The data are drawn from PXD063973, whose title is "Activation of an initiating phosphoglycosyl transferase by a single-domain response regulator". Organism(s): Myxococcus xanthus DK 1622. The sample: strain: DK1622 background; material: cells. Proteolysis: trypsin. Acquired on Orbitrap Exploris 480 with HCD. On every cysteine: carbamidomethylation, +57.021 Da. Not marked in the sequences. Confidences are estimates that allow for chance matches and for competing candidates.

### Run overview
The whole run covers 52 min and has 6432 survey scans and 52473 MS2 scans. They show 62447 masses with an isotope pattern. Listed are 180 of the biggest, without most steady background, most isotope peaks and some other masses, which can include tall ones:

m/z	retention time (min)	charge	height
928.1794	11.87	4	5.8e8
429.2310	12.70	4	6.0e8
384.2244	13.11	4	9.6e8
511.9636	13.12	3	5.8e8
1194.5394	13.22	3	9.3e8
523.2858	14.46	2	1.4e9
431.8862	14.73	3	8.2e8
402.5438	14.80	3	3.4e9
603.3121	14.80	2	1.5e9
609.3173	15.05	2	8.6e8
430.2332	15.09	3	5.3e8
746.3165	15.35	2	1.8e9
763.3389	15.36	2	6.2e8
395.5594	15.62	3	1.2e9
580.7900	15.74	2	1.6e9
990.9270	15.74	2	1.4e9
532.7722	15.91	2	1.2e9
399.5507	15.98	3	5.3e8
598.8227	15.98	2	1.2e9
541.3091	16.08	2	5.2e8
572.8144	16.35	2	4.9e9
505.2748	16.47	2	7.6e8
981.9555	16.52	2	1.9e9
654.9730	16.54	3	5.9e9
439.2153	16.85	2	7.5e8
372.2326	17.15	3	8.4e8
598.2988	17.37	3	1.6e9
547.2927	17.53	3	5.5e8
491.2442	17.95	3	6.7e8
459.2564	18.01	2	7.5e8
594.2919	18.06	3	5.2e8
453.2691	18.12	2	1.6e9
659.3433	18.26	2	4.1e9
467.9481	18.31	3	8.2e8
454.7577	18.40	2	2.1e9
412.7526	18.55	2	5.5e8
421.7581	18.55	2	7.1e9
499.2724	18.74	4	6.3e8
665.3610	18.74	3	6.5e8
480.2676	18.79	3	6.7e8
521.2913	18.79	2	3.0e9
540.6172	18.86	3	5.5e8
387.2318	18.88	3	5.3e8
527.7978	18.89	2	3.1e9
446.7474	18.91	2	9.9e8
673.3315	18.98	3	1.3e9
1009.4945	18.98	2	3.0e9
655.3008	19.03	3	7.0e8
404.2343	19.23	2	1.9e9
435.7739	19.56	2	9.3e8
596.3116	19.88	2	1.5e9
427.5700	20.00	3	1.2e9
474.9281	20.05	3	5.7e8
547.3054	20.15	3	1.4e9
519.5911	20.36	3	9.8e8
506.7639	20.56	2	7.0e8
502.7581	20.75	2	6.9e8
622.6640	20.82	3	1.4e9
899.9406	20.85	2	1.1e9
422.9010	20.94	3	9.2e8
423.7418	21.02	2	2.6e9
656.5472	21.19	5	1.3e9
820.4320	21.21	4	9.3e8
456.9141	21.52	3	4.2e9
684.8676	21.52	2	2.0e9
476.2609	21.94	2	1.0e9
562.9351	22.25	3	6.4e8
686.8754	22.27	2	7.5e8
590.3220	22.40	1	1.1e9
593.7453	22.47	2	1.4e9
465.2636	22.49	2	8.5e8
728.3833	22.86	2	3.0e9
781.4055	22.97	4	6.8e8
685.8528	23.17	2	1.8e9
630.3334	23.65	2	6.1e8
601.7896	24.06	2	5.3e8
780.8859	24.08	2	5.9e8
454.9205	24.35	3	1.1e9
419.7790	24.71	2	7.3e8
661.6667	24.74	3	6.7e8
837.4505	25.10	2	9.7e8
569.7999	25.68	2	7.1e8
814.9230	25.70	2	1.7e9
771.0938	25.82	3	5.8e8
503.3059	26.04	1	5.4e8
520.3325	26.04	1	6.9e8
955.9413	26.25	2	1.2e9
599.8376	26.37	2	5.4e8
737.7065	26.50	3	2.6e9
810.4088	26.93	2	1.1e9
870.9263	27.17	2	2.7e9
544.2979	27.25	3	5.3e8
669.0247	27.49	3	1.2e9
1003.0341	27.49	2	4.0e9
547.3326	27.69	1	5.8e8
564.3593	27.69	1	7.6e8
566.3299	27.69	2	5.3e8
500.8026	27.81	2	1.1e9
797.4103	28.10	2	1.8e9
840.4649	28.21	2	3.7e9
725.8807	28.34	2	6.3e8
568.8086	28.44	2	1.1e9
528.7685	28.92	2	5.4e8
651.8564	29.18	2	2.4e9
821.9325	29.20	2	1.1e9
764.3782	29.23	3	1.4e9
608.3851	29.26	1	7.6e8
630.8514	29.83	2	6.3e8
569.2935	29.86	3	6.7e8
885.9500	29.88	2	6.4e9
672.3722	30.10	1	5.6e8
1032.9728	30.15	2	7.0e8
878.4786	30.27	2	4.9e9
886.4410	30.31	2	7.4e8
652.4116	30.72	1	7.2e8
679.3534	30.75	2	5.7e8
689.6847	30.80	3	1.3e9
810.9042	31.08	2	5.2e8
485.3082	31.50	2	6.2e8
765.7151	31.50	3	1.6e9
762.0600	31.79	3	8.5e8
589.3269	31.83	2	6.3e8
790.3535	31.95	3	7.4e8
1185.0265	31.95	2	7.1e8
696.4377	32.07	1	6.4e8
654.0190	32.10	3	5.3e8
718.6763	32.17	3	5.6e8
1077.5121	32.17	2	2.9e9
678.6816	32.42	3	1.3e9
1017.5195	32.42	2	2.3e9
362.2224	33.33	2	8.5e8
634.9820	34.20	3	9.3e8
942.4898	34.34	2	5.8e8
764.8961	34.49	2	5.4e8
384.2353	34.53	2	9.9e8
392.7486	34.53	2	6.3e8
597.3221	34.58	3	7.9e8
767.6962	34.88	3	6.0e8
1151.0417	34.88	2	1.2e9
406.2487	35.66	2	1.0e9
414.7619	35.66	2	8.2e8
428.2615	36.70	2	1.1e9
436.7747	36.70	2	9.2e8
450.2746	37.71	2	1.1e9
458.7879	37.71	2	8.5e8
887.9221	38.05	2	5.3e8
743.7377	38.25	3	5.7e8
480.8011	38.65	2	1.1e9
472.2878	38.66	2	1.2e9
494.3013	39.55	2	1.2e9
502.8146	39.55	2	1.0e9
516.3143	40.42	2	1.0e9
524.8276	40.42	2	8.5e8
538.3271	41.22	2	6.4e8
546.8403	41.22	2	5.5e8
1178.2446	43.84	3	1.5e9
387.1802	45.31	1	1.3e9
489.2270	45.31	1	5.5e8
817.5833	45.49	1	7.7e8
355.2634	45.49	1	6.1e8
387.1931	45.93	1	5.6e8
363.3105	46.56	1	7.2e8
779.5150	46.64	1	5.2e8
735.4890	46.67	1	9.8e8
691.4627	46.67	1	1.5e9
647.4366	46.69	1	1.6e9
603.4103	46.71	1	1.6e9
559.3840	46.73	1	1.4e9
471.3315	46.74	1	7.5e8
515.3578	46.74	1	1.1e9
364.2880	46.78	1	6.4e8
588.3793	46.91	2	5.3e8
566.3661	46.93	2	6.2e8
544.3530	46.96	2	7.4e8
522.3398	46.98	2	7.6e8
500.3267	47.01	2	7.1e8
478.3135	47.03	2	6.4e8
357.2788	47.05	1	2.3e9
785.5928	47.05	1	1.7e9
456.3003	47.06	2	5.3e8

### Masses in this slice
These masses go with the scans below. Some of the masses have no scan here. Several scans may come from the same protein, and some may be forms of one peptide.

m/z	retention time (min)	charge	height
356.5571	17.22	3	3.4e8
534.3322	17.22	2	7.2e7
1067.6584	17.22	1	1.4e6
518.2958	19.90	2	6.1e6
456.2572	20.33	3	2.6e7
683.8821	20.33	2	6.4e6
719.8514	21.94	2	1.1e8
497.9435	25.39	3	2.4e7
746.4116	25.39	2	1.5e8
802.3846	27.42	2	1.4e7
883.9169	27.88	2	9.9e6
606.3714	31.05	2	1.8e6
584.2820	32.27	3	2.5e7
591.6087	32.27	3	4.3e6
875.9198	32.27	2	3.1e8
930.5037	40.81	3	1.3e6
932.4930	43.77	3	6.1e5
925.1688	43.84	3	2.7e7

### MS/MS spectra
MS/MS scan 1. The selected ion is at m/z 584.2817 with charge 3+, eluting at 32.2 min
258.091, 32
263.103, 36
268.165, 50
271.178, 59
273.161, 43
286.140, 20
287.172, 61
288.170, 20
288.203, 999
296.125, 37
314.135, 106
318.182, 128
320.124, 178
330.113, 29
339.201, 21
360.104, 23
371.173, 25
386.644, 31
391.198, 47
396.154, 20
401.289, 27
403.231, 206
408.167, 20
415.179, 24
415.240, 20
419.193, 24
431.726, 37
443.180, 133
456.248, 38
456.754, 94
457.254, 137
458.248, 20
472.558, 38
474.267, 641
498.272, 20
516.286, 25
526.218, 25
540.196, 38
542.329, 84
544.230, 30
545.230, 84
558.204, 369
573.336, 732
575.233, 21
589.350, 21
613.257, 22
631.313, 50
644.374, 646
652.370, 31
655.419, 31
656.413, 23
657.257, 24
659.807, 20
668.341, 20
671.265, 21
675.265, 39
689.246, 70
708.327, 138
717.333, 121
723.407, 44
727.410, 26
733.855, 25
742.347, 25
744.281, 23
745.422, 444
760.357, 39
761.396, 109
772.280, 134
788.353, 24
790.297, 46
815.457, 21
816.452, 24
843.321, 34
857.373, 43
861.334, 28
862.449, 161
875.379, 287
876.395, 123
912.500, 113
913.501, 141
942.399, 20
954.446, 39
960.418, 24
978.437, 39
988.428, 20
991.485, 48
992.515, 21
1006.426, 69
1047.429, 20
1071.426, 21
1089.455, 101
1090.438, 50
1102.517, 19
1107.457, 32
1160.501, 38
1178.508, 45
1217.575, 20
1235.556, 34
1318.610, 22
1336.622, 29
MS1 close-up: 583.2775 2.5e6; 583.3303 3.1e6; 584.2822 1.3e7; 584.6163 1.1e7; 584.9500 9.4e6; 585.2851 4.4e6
Fragment matches: y2 = 288.20; y3 = 403.23; y4 = 474.27; y5 = 573.34; y5^2+ = 287.17; y6 = 644.37; y7 = 745.42; y9 = 991.49; y11 = 1235.56; y12 = 1336.62; y13^2+ = 717.33; b3 = 318.18; b4 = 415.24; b5 = 516.29; b6 = 631.31; b7 = 760.36; b8 = 875.38; b9 = 1006.43; b10 = 1107.46; b11 = 1178.51; y2-NH3 = 271.18; y7-H2O = 727.41; y10-H2O = 1102.52; y12-H2O = 1318.61; y12-H2O^2+ = 659.81; y13-H2O^2+ = 708.33; b5-H2O = 498.27; b7-H2O = 742.35; b8-H2O = 857.37; b10-H2O = 1089.46; b11-H2O = 1160.50; internal GLP = 268.17; internal VAD = 286.14; internal PTD-H2O = 296.13; internal PTD = 314.14; internal DED = 360.10; internal PTDE = 443.18; internal PTDED = 558.20; internal PTDEDM = 689.25
Proposed peptides: {"FGLPTDEDMTAVADLR": "99%"}
Protein: Acetyltransferase, GNAT family (MXAN_6704, Q1CXQ2)
Probably co-isolated: ALAEAPVALPCLPVQAK/3 at m/z 583.33, with b5 = 456.25; y5 = 542.33; b7 = 652.37; y6 = 655.42; b8 = 723.41; y8 = 912.50

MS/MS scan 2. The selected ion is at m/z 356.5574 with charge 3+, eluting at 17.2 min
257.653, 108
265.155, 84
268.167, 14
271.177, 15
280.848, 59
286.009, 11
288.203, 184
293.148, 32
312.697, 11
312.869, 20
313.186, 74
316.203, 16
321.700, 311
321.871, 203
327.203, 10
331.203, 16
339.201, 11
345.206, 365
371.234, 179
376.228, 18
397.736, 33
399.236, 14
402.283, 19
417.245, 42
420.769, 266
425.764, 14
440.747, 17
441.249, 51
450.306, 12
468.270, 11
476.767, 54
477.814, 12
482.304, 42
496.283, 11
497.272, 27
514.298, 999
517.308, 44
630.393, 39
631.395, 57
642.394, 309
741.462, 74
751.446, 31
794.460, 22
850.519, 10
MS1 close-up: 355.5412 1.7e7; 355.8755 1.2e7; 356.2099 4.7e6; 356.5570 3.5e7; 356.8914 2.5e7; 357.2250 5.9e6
Fragment matches: y2 = 288.20; y3 = 417.25; y4 = 514.30; y4^2+ = 257.65; y5 = 642.39; y5^2+ = 321.70; y6 = 741.46; y6^2+ = 371.23; y7^2+ = 420.77; y7^3+ = 280.85; b3 = 327.20; y2-NH3 = 271.18; y3-H2O = 399.24; y4-H2O = 496.28; y4-NH3 = 497.27; y5-H2O^2+ = 312.70; y5-NH3^2+ = 313.19
Proposed peptides: {"NIVVKPELR": "99%"}
Protein: Acetyltransferase, GNAT family (MXAN_6704, Q1CXQ2)

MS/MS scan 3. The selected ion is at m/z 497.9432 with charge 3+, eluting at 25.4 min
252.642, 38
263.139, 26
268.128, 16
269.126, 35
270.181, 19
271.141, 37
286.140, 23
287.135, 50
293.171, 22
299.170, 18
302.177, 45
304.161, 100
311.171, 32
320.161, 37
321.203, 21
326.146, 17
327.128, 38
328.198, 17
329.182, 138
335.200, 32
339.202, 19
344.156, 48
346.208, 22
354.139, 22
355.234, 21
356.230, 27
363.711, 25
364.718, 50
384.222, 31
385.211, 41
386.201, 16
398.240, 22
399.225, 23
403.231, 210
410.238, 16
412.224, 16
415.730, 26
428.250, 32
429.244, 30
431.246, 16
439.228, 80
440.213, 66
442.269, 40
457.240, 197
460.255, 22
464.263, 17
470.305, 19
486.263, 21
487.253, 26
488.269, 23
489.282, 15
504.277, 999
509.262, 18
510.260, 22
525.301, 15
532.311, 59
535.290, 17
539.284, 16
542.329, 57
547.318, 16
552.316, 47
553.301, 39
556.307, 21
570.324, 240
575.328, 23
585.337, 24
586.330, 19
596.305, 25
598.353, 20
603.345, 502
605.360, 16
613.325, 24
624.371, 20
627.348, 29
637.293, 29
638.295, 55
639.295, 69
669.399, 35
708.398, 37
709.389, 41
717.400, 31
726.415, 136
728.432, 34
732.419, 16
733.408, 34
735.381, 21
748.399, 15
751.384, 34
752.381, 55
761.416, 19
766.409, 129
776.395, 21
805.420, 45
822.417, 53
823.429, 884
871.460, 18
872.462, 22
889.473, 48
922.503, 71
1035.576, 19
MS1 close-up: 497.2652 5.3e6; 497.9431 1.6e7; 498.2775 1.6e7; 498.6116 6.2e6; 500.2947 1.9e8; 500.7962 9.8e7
Fragment matches: y2 = 304.16; y3 = 403.23; y4 = 504.28; y4^2+ = 252.64; y5 = 603.35; y5^2+ = 302.18; y6 = 766.41; y7 = 823.43; y7^2+ = 412.22; y8 = 922.50; y9 = 1035.58; b3 = 329.18; b4 = 457.24; b5 = 570.32; b6 = 669.40; b7 = 726.42; b8 = 889.47; y2-NH3 = 287.14; y3-NH3 = 386.20; y4-H2O = 486.26; y4-NH3 = 487.25; y5-H2O = 585.34; y5-H2O^2+ = 293.17; y6-H2O = 748.40; y7-H2O = 805.42; b3-H2O = 311.17; b4-H2O = 439.23; b4-NH3 = 440.21; b5-H2O = 552.32; b5-NH3 = 553.30; b7-H2O = 708.40; b7-NH3 = 709.39; b8-H2O = 871.46; a4 = 429.24; a5 = 542.33; internal YV = 263.14; internal LVG = 270.18; internal VGY = 320.16; internal QSQ-H2O = 326.15; internal QSQ = 344.16; internal QLVG = 398.24; internal SQLV = 428.25
Proposed peptides: {"LQSQLVGYVTVER": "98%"}
Protein: Acetyltransferase, GNAT family (MXAN_6704, Q1CXQ2)

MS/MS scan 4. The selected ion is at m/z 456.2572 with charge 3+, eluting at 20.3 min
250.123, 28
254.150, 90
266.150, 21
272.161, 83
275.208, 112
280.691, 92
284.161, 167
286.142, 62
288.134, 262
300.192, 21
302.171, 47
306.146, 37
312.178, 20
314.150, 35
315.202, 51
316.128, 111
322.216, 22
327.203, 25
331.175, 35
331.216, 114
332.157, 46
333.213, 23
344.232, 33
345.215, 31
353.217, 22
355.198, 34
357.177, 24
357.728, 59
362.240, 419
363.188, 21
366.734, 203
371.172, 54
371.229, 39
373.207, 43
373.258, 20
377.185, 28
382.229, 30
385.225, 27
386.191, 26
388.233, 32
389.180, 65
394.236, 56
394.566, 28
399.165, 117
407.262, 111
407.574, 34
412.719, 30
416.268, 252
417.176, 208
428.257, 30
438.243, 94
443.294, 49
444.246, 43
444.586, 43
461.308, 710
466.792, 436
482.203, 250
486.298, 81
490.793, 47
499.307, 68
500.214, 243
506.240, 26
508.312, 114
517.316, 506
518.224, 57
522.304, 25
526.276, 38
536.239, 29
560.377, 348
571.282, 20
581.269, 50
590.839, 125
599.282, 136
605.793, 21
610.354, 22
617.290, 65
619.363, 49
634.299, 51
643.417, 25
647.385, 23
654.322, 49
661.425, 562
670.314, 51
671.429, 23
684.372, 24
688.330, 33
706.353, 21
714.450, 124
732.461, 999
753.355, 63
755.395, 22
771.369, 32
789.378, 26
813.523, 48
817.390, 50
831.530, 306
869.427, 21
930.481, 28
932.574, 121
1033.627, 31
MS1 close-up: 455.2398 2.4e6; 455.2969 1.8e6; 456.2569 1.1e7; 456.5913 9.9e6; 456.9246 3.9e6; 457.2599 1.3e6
Fragment matches: y2 = 275.21; y3 = 362.24; y4 = 461.31; y5 = 560.38; y5^2+ = 280.69; y6 = 661.43; y6^2+ = 331.22; y7 = 732.46; y7^2+ = 366.73; y8 = 831.53; y8^2+ = 416.27; y9 = 932.57; y9^2+ = 466.79; y10 = 1033.63; y10^2+ = 517.32; y11^3+ = 394.24; y12^2+ = 619.36; b5 = 536.24; y3-H2O = 344.23; y3-NH3 = 345.22; y4-H2O = 443.29; y6-H2O = 643.42; y7-H2O = 714.45; y7-H2O^2+ = 357.73; y8-H2O = 813.52; y8-H2O^2+ = 407.26; y10-H2O^2+ = 508.31; y12-H2O^2+ = 610.35; b3-H2O = 316.13; b4-H2O = 417.18; b5-H2O = 518.22; b6-H2O = 617.29; b7-H2O = 688.33; b8-H2O = 789.38; a3 = 306.15; internal TVA-H2O = 254.15; internal TVA = 272.16; internal TTV-H2O = 284.16; internal TVV = 300.19; internal TTV = 302.17; internal VSK = 315.20; internal VATV = 371.23; internal TTVA = 373.21
Proposed peptides: {"EGFTTVATVVSKK": "99%"}
Protein: Acetyltransferase, GNAT family (MXAN_6704, Q1CXQ2)

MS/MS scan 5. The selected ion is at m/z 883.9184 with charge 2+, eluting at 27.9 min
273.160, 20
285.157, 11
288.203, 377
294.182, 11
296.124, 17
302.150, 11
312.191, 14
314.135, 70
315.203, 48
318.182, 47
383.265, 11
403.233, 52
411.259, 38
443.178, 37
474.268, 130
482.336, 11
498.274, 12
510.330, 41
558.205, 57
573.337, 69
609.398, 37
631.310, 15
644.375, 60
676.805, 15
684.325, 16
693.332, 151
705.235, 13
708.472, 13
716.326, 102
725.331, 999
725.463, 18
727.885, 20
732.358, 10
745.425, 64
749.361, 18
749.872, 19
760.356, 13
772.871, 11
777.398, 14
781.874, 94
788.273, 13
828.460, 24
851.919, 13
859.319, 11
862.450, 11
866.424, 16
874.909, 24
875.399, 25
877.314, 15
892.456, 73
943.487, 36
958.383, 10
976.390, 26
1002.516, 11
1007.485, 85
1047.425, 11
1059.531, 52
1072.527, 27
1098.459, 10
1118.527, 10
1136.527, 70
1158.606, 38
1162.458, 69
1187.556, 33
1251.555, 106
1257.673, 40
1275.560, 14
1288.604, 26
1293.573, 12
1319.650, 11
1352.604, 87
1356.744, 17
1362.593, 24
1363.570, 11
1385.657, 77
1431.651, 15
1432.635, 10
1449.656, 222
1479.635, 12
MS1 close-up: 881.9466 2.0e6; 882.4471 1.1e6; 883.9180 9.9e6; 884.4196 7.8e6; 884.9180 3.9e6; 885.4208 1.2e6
Relative to scan 1, this peptide measures about 16.00 Da heavier. The peaks in common include scan 1's b6, b7, y2, y3, y4, y5, y6 and y7. Shifted by that mass, divided by the ion's charge: scan 1's y9 to 1007.49, y11 to 1251.56, y12 to 1352.60, y13^2+ to 725.33.
Fragment matches: y2 = 288.20; y3 = 403.23; y4 = 474.27; y5 = 573.34; y6 = 644.38; y7 = 745.43; y8 = 892.46; y9 = 1007.49; y10 = 1136.53; y11 = 1251.56; y12 = 1352.60; y12^2+ = 676.81; y13 = 1449.66; y13^2+ = 725.33; y14^2+ = 781.87; b3 = 318.18; b6 = 631.31; b7 = 760.36; b12 = 1293.57; b14 = 1479.64; y8-CH4SO = 828.46; y9-CH4SO = 943.49; y10-CH4SO = 1072.53; y10-H2O = 1118.53; y11-CH4SO = 1187.56; y12-CH4SO = 1288.60; y13-CH4SO = 1385.66; y13-H2O = 1431.65; y13-NH3 = 1432.64; y13-CH4SO^2+ = 693.33; y13-H2O^2+ = 716.33; y14-CH4SO^2+ = 749.87; y14-H2O^2+ = 772.87; b5-H2O = 498.27; b12-H2O = 1275.56; a7 = 732.36; precursor-CH4SO^2+ = 851.92; precursor-H2O^2+ = 874.91; precursor-NH3^2+ = 875.40; internal LPT-H2O = 294.18; internal PTD-H2O = 296.12; internal LPT = 312.19; internal PTD = 314.14; internal PTDE = 443.18; internal PTDED = 558.21
Proposed peptides: {"FGLPTDEDM(+15.99)TAVADLR": "99%"}
Protein: Acetyltransferase, GNAT family (MXAN_6704, Q1CXQ2)

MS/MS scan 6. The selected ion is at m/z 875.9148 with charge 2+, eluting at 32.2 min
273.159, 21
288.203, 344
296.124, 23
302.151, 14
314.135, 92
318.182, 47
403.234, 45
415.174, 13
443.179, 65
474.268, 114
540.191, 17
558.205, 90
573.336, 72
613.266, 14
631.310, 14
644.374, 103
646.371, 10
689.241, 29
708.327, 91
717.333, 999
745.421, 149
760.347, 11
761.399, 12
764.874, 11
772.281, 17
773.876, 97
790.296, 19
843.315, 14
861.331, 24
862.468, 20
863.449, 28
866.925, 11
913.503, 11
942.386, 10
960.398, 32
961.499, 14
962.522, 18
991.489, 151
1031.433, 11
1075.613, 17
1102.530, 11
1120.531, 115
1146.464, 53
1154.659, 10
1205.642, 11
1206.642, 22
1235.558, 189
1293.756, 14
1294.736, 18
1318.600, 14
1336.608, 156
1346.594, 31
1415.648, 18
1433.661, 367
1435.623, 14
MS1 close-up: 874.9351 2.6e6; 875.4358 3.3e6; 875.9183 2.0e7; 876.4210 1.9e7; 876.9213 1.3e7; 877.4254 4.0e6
The same neutral mass as scan 1, at another charge and at about the same time. Recurring here: scan 1's y4, y5, y6, y7, y9, y11, y12 and y13^2+.
Fragment matches: y2 = 288.20; y3 = 403.23; y4 = 474.27; y5 = 573.34; y6 = 644.37; y7 = 745.42; y9 = 991.49; y10 = 1120.53; y11 = 1235.56; y12 = 1336.61; y13 = 1433.66; y13^2+ = 717.33; y14^2+ = 773.88; b3 = 318.18; b6 = 631.31; b7 = 760.35; y10-H2O = 1102.53; y12-H2O = 1318.60; y13-H2O = 1415.65; y13-H2O^2+ = 708.33; y14-H2O^2+ = 764.87; internal PTD-H2O = 296.12; internal PTD = 314.14; internal PTDE = 443.18; internal PTDED = 558.21; internal PTDEDM = 689.24
Proposed peptides: {"FGLPTDEDMTAVADLR": "90%"}
Protein: Acetyltransferase, GNAT family (MXAN_6704, Q1CXQ2)

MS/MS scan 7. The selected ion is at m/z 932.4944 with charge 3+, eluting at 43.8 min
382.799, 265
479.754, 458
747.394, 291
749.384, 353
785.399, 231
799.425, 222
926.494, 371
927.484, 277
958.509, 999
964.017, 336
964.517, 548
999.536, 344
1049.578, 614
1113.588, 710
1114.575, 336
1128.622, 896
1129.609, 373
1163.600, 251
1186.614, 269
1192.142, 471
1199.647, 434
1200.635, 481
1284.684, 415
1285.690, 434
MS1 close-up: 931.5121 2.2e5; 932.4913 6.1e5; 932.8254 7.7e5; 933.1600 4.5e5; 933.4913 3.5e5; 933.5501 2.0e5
Fragment matches: y7 = 747.39; y9 = 958.51; y9^2+ = 479.75; y11 = 1128.62; y12 = 1199.65; y19^2+ = 964.02; y20^2+ = 999.54; y22^2+ = 1113.59; y26^2+ = 1284.68; precursor-H2O^3+ = 926.49; y19^2+ 13C = 964.52
Proposed peptides: {"QVDAGVEVAPAPILDVAGLPNDLMAAVK with a sodium ion in place of a proton (+21.982 Da) (unlocalised)": "40%"}
Protein: Acetyltransferase, GNAT family (MXAN_6704, Q1CXQ2), if the peptide is right

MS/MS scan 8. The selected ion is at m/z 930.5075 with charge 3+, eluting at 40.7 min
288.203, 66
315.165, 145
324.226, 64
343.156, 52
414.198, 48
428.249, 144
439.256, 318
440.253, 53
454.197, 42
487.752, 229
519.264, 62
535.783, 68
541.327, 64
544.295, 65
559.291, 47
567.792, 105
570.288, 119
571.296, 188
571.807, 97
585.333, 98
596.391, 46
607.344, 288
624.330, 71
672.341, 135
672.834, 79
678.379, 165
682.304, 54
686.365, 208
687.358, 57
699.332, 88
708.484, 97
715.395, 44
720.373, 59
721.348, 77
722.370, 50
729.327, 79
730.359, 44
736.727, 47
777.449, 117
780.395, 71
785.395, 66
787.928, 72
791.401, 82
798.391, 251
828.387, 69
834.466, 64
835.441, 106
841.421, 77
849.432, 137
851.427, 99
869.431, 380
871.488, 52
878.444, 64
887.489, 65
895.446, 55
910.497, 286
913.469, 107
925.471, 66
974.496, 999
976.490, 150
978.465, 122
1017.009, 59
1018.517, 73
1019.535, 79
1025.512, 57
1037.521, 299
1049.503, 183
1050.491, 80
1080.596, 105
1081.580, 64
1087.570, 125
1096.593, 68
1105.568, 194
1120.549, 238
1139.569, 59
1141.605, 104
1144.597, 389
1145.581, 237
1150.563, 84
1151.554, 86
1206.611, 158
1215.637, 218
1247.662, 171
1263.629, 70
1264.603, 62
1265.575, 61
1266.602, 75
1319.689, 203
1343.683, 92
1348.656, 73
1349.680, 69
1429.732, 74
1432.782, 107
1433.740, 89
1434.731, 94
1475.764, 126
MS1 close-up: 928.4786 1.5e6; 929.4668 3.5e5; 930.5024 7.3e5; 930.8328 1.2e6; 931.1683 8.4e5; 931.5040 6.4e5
Fragment matches: y9 = 974.50; y9^2+ = 487.75; y10 = 1087.57; y10^2+ = 544.30; y11 = 1144.60; y12 = 1215.64; y14 = 1429.73; b3 = 343.16; b4 = 414.20; b6 = 570.29; b7 = 699.33; b8 = 798.39; b9 = 869.43; b11 = 1037.52; b13 = 1247.66; b15 = 1475.76; y9-CH4SO = 910.50; y10-NH3^2+ = 535.78; y11-CH4SO = 1080.60; b5-NH3 = 454.20; b7-NH3 = 682.30; b8-H2O = 780.40; b9-H2O = 851.43; a3 = 315.17; internal PIL = 324.23; internal PILD = 439.26; internal PAPILD = 607.34
Proposed peptides: {"QVDAGVEVAPAPILDVAGLPNDLM(+15.99)AAVK": "90%"}
Protein: Acetyltransferase, GNAT family (MXAN_6704, Q1CXQ2)

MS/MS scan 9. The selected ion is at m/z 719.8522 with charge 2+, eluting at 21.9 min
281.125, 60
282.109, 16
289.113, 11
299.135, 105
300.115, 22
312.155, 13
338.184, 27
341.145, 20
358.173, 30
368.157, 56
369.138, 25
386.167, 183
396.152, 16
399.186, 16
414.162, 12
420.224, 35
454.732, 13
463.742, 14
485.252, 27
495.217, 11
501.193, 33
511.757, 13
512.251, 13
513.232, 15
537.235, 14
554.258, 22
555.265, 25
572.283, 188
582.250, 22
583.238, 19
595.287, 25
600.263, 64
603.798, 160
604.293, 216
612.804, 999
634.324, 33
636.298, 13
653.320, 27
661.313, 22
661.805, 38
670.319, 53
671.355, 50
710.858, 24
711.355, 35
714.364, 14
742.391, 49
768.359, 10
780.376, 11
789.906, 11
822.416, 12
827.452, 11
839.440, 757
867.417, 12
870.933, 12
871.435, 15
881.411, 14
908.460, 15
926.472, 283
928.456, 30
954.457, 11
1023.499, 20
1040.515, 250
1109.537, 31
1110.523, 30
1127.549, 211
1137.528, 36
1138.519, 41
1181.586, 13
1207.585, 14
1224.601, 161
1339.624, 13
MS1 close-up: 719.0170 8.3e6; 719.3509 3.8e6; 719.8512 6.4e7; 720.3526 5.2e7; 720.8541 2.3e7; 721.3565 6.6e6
Fragment matches: y2 = 338.18; y3 = 485.25; y4 = 572.28; y5 = 671.36; y6 = 742.39; y7 = 839.44; y7^2+ = 420.22; y8 = 926.47; y8^2+ = 463.74; y9 = 1040.52; y10 = 1127.55; y11 = 1224.60; y11^2+ = 612.80; y12 = 1339.62; y12^2+ = 670.32; b3 = 312.16; b4 = 399.19; b5 = 513.23; b6 = 600.26; b8 = 768.36; b9 = 867.42; b10 = 954.46; y4-NH3 = 555.27; y7-NH3 = 822.42; y8-H2O = 908.46; y8-H2O^2+ = 454.73; y9-NH3 = 1023.50; y9-H2O^2+ = 511.76; y9-NH3^2+ = 512.25; y10-H2O = 1109.54; y10-NH3 = 1110.52; y11-NH3 = 1207.59; y11-H2O^2+ = 603.80; y11-NH3^2+ = 604.29; y12-H2O^2+ = 661.31; y12-NH3^2+ = 661.81; b5-H2O = 495.22; b6-H2O = 582.25; b6-NH3 = 583.24; precursor-H2O^2+ = 710.86; internal PSN-H2O = 281.13; internal SNS = 289.11; internal PSN = 299.14; internal PSNS = 386.17; internal DPSN = 414.16; internal PSNSPA = 554.26; precursor-H2O^2+ 13C = 711.36
Proposed peptides: {"VDPSNSPAVSFYR": "99%"}
Protein: Acetyltransferase, GNAT family (MXAN_6704, Q1CXQ2)

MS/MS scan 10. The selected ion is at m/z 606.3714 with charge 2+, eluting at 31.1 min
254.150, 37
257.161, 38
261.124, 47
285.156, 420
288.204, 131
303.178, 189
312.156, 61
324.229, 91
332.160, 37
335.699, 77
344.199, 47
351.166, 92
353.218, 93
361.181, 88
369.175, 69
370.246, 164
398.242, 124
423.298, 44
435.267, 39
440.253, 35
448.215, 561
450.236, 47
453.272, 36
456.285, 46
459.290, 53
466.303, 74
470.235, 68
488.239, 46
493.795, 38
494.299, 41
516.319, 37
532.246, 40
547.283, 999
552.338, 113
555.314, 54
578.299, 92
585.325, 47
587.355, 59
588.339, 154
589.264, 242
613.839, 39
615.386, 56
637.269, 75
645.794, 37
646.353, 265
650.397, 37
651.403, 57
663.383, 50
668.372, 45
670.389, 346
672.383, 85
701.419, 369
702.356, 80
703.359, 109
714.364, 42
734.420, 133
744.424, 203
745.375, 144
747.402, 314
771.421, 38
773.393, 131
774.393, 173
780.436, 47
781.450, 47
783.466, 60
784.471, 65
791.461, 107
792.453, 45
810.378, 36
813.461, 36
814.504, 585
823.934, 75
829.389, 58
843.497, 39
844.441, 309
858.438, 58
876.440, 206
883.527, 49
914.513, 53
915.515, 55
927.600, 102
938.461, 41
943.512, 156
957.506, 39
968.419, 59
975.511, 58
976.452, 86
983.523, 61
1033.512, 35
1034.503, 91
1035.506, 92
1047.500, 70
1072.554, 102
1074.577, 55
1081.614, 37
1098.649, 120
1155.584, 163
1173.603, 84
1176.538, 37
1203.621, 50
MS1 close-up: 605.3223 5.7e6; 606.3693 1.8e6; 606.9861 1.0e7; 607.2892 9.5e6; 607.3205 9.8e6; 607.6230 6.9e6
Fragment matches: y4 = 459.29; y5 = 588.34; y6 = 701.42; y7 = 814.50; y8 = 927.60; y10 = 1098.65; b3 = 285.16; b4 = 398.24; y10-NH3 = 1081.61; b5-NH3 = 494.30; a3 = 257.16; a4 = 370.25
Proposed peptides: {"LGNILLEQALK": "99%"}
Protein: Acetyltransferase, GNAT family (MXAN_6704, Q1CXQ2)

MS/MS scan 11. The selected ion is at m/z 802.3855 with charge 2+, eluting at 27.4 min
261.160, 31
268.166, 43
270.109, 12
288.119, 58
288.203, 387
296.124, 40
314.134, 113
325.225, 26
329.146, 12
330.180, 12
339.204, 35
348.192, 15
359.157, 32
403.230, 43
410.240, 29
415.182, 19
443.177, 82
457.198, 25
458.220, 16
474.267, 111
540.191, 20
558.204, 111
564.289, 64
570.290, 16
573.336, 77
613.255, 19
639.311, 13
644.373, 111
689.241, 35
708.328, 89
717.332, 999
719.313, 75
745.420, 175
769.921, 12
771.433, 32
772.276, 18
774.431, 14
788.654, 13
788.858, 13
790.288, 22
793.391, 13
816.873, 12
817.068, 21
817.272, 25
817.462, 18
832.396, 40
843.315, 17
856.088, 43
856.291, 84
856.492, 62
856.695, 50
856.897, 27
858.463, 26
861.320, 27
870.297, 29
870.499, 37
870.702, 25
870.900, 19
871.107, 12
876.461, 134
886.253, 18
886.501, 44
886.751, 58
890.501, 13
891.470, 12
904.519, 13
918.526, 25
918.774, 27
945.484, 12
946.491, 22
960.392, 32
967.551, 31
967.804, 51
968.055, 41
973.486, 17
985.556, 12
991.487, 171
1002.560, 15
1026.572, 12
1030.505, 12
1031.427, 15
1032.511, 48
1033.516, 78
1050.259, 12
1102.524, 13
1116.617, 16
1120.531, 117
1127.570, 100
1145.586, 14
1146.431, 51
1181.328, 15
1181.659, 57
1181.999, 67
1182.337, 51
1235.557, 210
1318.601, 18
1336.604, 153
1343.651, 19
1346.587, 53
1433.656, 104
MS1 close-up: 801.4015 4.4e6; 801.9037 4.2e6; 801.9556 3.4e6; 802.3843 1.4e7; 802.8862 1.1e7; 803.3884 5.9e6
Compared with scan 6, this peptide measures about 147.06 Da lighter. Shared peaks include that scan's y6, y7, y9, y10, y11, y12, y13 and y13^2+.
Fragment matches: y2 = 288.20; y3 = 403.23; y4 = 474.27; y5 = 573.34; y6 = 644.37; y7 = 745.42; y8 = 876.46; y9 = 991.49; y10 = 1120.53; y11 = 1235.56; y12 = 1336.60; y13 = 1433.66; y13^2+ = 717.33; b3 = 268.17; b9 = 960.39; b10 = 1031.43; y9-H2O = 973.49; y10-H2O = 1102.52; y12-H2O = 1318.60; y13-H2O^2+ = 708.33; internal PTD-H2O = 296.12; internal PTD = 314.13; internal PTDE = 443.18; internal PTDED = 558.20; internal PTDEDM = 689.24
Proposed peptides: {"GLPTDEDMTAVADLR": "99%"}
Protein: Acetyltransferase, GNAT family (MXAN_6704, Q1CXQ2)

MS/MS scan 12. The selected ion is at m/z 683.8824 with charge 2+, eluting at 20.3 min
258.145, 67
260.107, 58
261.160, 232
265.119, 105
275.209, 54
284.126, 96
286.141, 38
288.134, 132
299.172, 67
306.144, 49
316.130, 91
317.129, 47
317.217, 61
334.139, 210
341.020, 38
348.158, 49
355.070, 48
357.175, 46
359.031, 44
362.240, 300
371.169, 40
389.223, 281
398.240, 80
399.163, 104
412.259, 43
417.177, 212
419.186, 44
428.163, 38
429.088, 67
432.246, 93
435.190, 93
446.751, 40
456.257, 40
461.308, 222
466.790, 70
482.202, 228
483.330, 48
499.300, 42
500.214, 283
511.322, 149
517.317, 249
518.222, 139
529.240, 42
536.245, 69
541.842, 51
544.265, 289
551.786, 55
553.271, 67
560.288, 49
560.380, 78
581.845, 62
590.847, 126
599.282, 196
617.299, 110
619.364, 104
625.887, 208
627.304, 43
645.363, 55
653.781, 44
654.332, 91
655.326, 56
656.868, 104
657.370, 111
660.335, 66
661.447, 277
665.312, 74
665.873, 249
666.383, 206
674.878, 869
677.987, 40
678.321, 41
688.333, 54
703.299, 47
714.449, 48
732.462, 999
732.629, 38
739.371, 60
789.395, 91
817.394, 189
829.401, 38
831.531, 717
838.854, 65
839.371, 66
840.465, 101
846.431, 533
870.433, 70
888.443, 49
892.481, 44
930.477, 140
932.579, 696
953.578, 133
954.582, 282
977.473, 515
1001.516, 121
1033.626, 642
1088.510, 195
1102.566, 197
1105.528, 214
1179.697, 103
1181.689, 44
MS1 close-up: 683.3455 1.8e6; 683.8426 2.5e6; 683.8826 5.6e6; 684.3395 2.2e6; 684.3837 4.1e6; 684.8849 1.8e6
The same neutral mass as scan 4, in a different charge state and at about the same time. Shared peaks include that scan's y5, y7, y8, y9, y9^2+, y10, y10^2+ and y12^2+.
Fragment matches: y2 = 275.21; y3 = 362.24; y4 = 461.31; y5 = 560.38; y7 = 732.46; y8 = 831.53; y9 = 932.58; y9^2+ = 466.79; y10 = 1033.63; y10^2+ = 517.32; y11^2+ = 590.85; y12^2+ = 619.36; b3 = 334.14; b4 = 435.19; b5 = 536.25; y7-H2O = 714.45; y11-H2O^2+ = 581.85; b3-H2O = 316.13; b4-H2O = 417.18; b5-H2O = 518.22; b6-H2O = 617.30; b7-H2O = 688.33; b9-H2O = 888.44; a3 = 306.14; precursor-H2O^2+ = 674.88
Proposed peptides: {"EGFTTVATVVSKK": "99%"}
Protein: Acetyltransferase, GNAT family (MXAN_6704, Q1CXQ2)
Probably co-isolated: TYTALYNDLHR/2 at m/z 683.84, with b2 = 265.12; y5 = 654.33; y6 = 817.39; y7 = 930.48; y8 = 1001.52; y9 = 1102.57

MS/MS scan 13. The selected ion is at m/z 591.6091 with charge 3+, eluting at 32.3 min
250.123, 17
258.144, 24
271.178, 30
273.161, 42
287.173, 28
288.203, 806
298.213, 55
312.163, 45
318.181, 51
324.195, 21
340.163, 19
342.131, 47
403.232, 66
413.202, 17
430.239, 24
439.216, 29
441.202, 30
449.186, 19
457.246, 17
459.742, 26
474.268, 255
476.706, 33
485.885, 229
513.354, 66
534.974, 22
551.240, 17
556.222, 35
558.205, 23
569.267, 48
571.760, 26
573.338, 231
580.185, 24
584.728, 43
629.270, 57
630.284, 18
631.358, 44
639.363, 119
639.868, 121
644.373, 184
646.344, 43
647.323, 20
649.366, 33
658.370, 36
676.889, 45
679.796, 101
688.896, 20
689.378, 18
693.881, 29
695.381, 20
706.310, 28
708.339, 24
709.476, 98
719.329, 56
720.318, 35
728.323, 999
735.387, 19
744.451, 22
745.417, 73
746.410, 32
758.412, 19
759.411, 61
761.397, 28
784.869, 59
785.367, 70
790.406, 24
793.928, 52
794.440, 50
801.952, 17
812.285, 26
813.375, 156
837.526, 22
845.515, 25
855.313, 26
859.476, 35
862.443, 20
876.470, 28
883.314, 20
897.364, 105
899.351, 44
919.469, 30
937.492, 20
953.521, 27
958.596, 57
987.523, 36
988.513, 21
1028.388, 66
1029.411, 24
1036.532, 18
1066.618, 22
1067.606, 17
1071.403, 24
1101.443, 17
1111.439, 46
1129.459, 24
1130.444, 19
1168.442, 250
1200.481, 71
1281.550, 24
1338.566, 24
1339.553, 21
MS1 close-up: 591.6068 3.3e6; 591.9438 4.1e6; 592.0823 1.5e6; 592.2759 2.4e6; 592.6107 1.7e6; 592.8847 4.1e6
Compared with scan 1, the neutral mass is about 21.98 Da heavier. Recurring here: scan 1's b3, y2, y3, y4, y5, y5^2+, y6 and y7. Shifted by that mass, divided by the ion's charge: scan 1's b8 to 897.36, b9 to 1028.39, b10 to 1129.46, b11 to 1200.48, y13^2+ to 728.32.
Fragment matches: y2 = 288.20; y3 = 403.23; y4 = 474.27; y5 = 573.34; y5^2+ = 287.17; y6 = 644.37; y7 = 745.42; y8 = 876.47; y10^2+ = 571.76; y11^2+ = 629.27; y12^2+ = 679.80; y13^2+ = 728.32; y13^3+ = 485.89; y14^2+ = 784.87; y15^2+ = 813.38; b3 = 318.18; b8 = 897.36; b9 = 1028.39; b10 = 1129.46; b11 = 1200.48; y2-NH3 = 271.18; y4-NH3 = 457.25; y13-H2O^2+ = 719.33; b10-H2O = 1111.44; b12-H2O = 1281.55; internal PTDE(+21.98)D = 580.19; y14^2+ 13C = 785.37
Proposed peptides: {"FGLPTDEDMTAVADLR and a sodium ion in place of a proton (+21.982 Da), position not fixed by the fragments": "90%"}
Protein: Acetyltransferase, GNAT family (MXAN_6704, Q1CXQ2)

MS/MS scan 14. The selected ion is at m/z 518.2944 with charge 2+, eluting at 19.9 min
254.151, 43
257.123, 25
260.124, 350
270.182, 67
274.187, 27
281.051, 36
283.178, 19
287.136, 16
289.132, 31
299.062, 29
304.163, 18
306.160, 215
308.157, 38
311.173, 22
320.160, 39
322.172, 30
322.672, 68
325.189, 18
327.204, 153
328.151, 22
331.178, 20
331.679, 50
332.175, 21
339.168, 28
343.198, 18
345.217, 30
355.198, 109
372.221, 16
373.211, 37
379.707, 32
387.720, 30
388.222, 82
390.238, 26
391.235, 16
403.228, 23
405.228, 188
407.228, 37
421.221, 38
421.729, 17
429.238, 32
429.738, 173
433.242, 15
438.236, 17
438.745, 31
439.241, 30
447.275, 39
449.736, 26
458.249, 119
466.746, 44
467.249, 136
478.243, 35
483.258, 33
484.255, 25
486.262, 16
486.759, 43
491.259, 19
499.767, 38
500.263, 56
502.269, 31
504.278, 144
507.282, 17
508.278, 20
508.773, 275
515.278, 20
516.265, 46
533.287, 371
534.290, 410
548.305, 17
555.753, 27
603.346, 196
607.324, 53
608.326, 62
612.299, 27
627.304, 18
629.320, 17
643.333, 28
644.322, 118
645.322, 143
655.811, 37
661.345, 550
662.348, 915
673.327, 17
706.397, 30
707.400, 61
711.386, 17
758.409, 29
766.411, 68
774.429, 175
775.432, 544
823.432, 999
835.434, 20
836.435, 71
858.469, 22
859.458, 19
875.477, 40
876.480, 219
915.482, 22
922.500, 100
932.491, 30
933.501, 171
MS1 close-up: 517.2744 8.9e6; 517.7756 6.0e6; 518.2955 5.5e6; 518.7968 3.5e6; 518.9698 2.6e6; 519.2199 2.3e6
Against scan 3, this peptide measures about 456.23 Da lighter. The peaks in common include scan 3's y2, y3, y4, y5, y6, y7 and y8. Moved by the same mass: that scan's b7 to 270.18 (b3 here), b8 to 433.24 (b4 here).
Fragment matches: y2 = 304.16; y3 = 403.23; y4 = 504.28; y5 = 603.35; y6 = 766.41; y7 = 823.43; y8 = 922.50; b3 = 270.18; b4 = 433.24; y2-NH3 = 287.14; y4-H2O = 486.26
Proposed peptides: {"LVGYVTVER": "99%"}
Protein: Acetyltransferase, GNAT family (MXAN_6704, Q1CXQ2)

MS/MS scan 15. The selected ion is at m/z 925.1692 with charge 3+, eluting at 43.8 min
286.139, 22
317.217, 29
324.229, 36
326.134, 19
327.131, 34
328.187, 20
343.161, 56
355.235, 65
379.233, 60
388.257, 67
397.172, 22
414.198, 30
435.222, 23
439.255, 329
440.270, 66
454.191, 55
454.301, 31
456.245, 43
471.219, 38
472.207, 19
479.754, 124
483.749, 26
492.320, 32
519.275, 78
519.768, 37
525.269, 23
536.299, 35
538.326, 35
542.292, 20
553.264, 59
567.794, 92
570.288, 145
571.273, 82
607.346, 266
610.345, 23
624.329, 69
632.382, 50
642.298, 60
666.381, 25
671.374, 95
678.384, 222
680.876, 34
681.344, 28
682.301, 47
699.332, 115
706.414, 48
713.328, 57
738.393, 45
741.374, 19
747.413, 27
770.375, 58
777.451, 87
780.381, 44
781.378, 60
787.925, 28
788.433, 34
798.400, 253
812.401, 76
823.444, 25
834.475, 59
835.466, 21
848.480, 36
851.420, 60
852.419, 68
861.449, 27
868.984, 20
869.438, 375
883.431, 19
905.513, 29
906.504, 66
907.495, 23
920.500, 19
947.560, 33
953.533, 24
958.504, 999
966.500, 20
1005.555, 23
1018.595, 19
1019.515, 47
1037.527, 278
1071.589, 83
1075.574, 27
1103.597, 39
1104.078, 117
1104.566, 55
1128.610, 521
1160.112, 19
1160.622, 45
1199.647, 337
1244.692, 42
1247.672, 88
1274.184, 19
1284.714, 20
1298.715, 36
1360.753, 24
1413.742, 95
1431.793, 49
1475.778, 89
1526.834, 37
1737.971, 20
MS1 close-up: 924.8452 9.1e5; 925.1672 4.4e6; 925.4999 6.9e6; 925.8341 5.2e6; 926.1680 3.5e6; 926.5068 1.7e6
Relative to scan 8, this peptide measures about 16.01 Da lighter. The peaks in common include scan 8's b4, b6, b7, b8, b9, b11, b13 and b15. Shifted by that mass, divided by the ion's charge: scan 8's y9^2+ to 479.75, y10^2+ to 536.30, y12 to 1199.65, y14 to 1413.74.
Fragment matches: y3 = 317.22; y4 = 388.26; y6 = 632.38; y7 = 747.41; y8 = 861.45; y9 = 958.50; y9^2+ = 479.75; y10 = 1071.59; y10^2+ = 536.30; y11 = 1128.61; y12 = 1199.65; y13 = 1298.72; y14 = 1413.74; y15 = 1526.83; y17^2+ = 868.98; b3 = 343.16; b4 = 414.20; b5 = 471.22; b6 = 570.29; b7 = 699.33; b8 = 798.40; b9 = 869.44; b11 = 1037.53; b13 = 1247.67; b14 = 1360.75; b15 = 1475.78; b3-NH3 = 326.13; b4-NH3 = 397.17; b5-NH3 = 454.19; b6-NH3 = 553.26; b7-NH3 = 682.30; b8-NH3 = 781.38; b9-H2O = 851.42; b9-NH3 = 852.42; b11-H2O = 1019.52; a6 = 542.29; internal VDA = 286.14; internal PIL = 324.23; internal PND = 327.13; internal VEV = 328.19; internal PAPI = 379.23; internal PILD = 439.26; internal PAPIL = 492.32; internal PILDV = 538.33; internal PAPILD = 607.35
Proposed peptides: {"QVDAGVEVAPAPILDVAGLPNDLMAAVK": "99%"}
Protein: Acetyltransferase, GNAT family (MXAN_6704, Q1CXQ2)

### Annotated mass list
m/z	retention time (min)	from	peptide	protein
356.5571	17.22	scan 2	NIVVKPELR	Acetyltransferase, GNAT family (Q1CXQ2)
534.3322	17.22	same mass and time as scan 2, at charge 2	NIVVKPELR	Acetyltransferase, GNAT family (Q1CXQ2)
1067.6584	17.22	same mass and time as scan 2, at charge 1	NIVVKPELR	Acetyltransferase, GNAT family (Q1CXQ2)
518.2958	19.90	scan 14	LVGYVTVER	Acetyltransferase, GNAT family (Q1CXQ2)
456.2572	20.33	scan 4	EGFTTVATVVSKK	Acetyltransferase, GNAT family (Q1CXQ2)
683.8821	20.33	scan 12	EGFTTVATVVSKK	Acetyltransferase, GNAT family (Q1CXQ2)
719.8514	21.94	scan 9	VDPSNSPAVSFYR	Acetyltransferase, GNAT family (Q1CXQ2)
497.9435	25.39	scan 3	LQSQLVGYVTVER	Acetyltransferase, GNAT family (Q1CXQ2)
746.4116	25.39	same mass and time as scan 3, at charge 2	LQSQLVGYVTVER	Acetyltransferase, GNAT family (Q1CXQ2)
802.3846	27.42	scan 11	GLPTDEDMTAVADLR	Acetyltransferase, GNAT family (Q1CXQ2)
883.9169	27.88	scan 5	FGLPTDEDM(+15.99)TAVADLR	Acetyltransferase, GNAT family (Q1CXQ2)
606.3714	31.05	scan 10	LGNILLEQALK	Acetyltransferase, GNAT family (Q1CXQ2)
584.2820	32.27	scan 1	FGLPTDEDMTAVADLR	Acetyltransferase, GNAT family (Q1CXQ2)
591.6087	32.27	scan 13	FGLPTDEDMTAVADLR and a sodium ion in place of a proton (+21.982 Da), position not fixed by the fragments	Acetyltransferase, GNAT family (Q1CXQ2)
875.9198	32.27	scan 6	FGLPTDEDMTAVADLR	Acetyltransferase, GNAT family (Q1CXQ2)
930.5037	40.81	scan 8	QVDAGVEVAPAPILDVAGLPNDLM(+15.99)AAVK	Acetyltransferase, GNAT family (Q1CXQ2)
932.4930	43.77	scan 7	QVDAGVEVAPAPILDVAGLPNDLMAAVK with a sodium ion in place of a proton (+21.982 Da); the site is not settled (only a guess)	Acetyltransferase, GNAT family (Q1CXQ2), if the peptide is right
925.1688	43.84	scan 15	QVDAGVEVAPAPILDVAGLPNDLMAAVK	Acetyltransferase, GNAT family (Q1CXQ2)

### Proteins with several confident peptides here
- Scans 1, 2, 3, 4, 5, 6, 8, 9, 10, 11, 12, 13, 14 and 15: 9 peptides of Acetyltransferase, GNAT family (MXAN_6704, Q1CXQ2). These scans cover residues 5-48, 80-92, 104-112, 116-126, 140-152 and 154-166 of its 178 residues. Scan 7 may belong here too.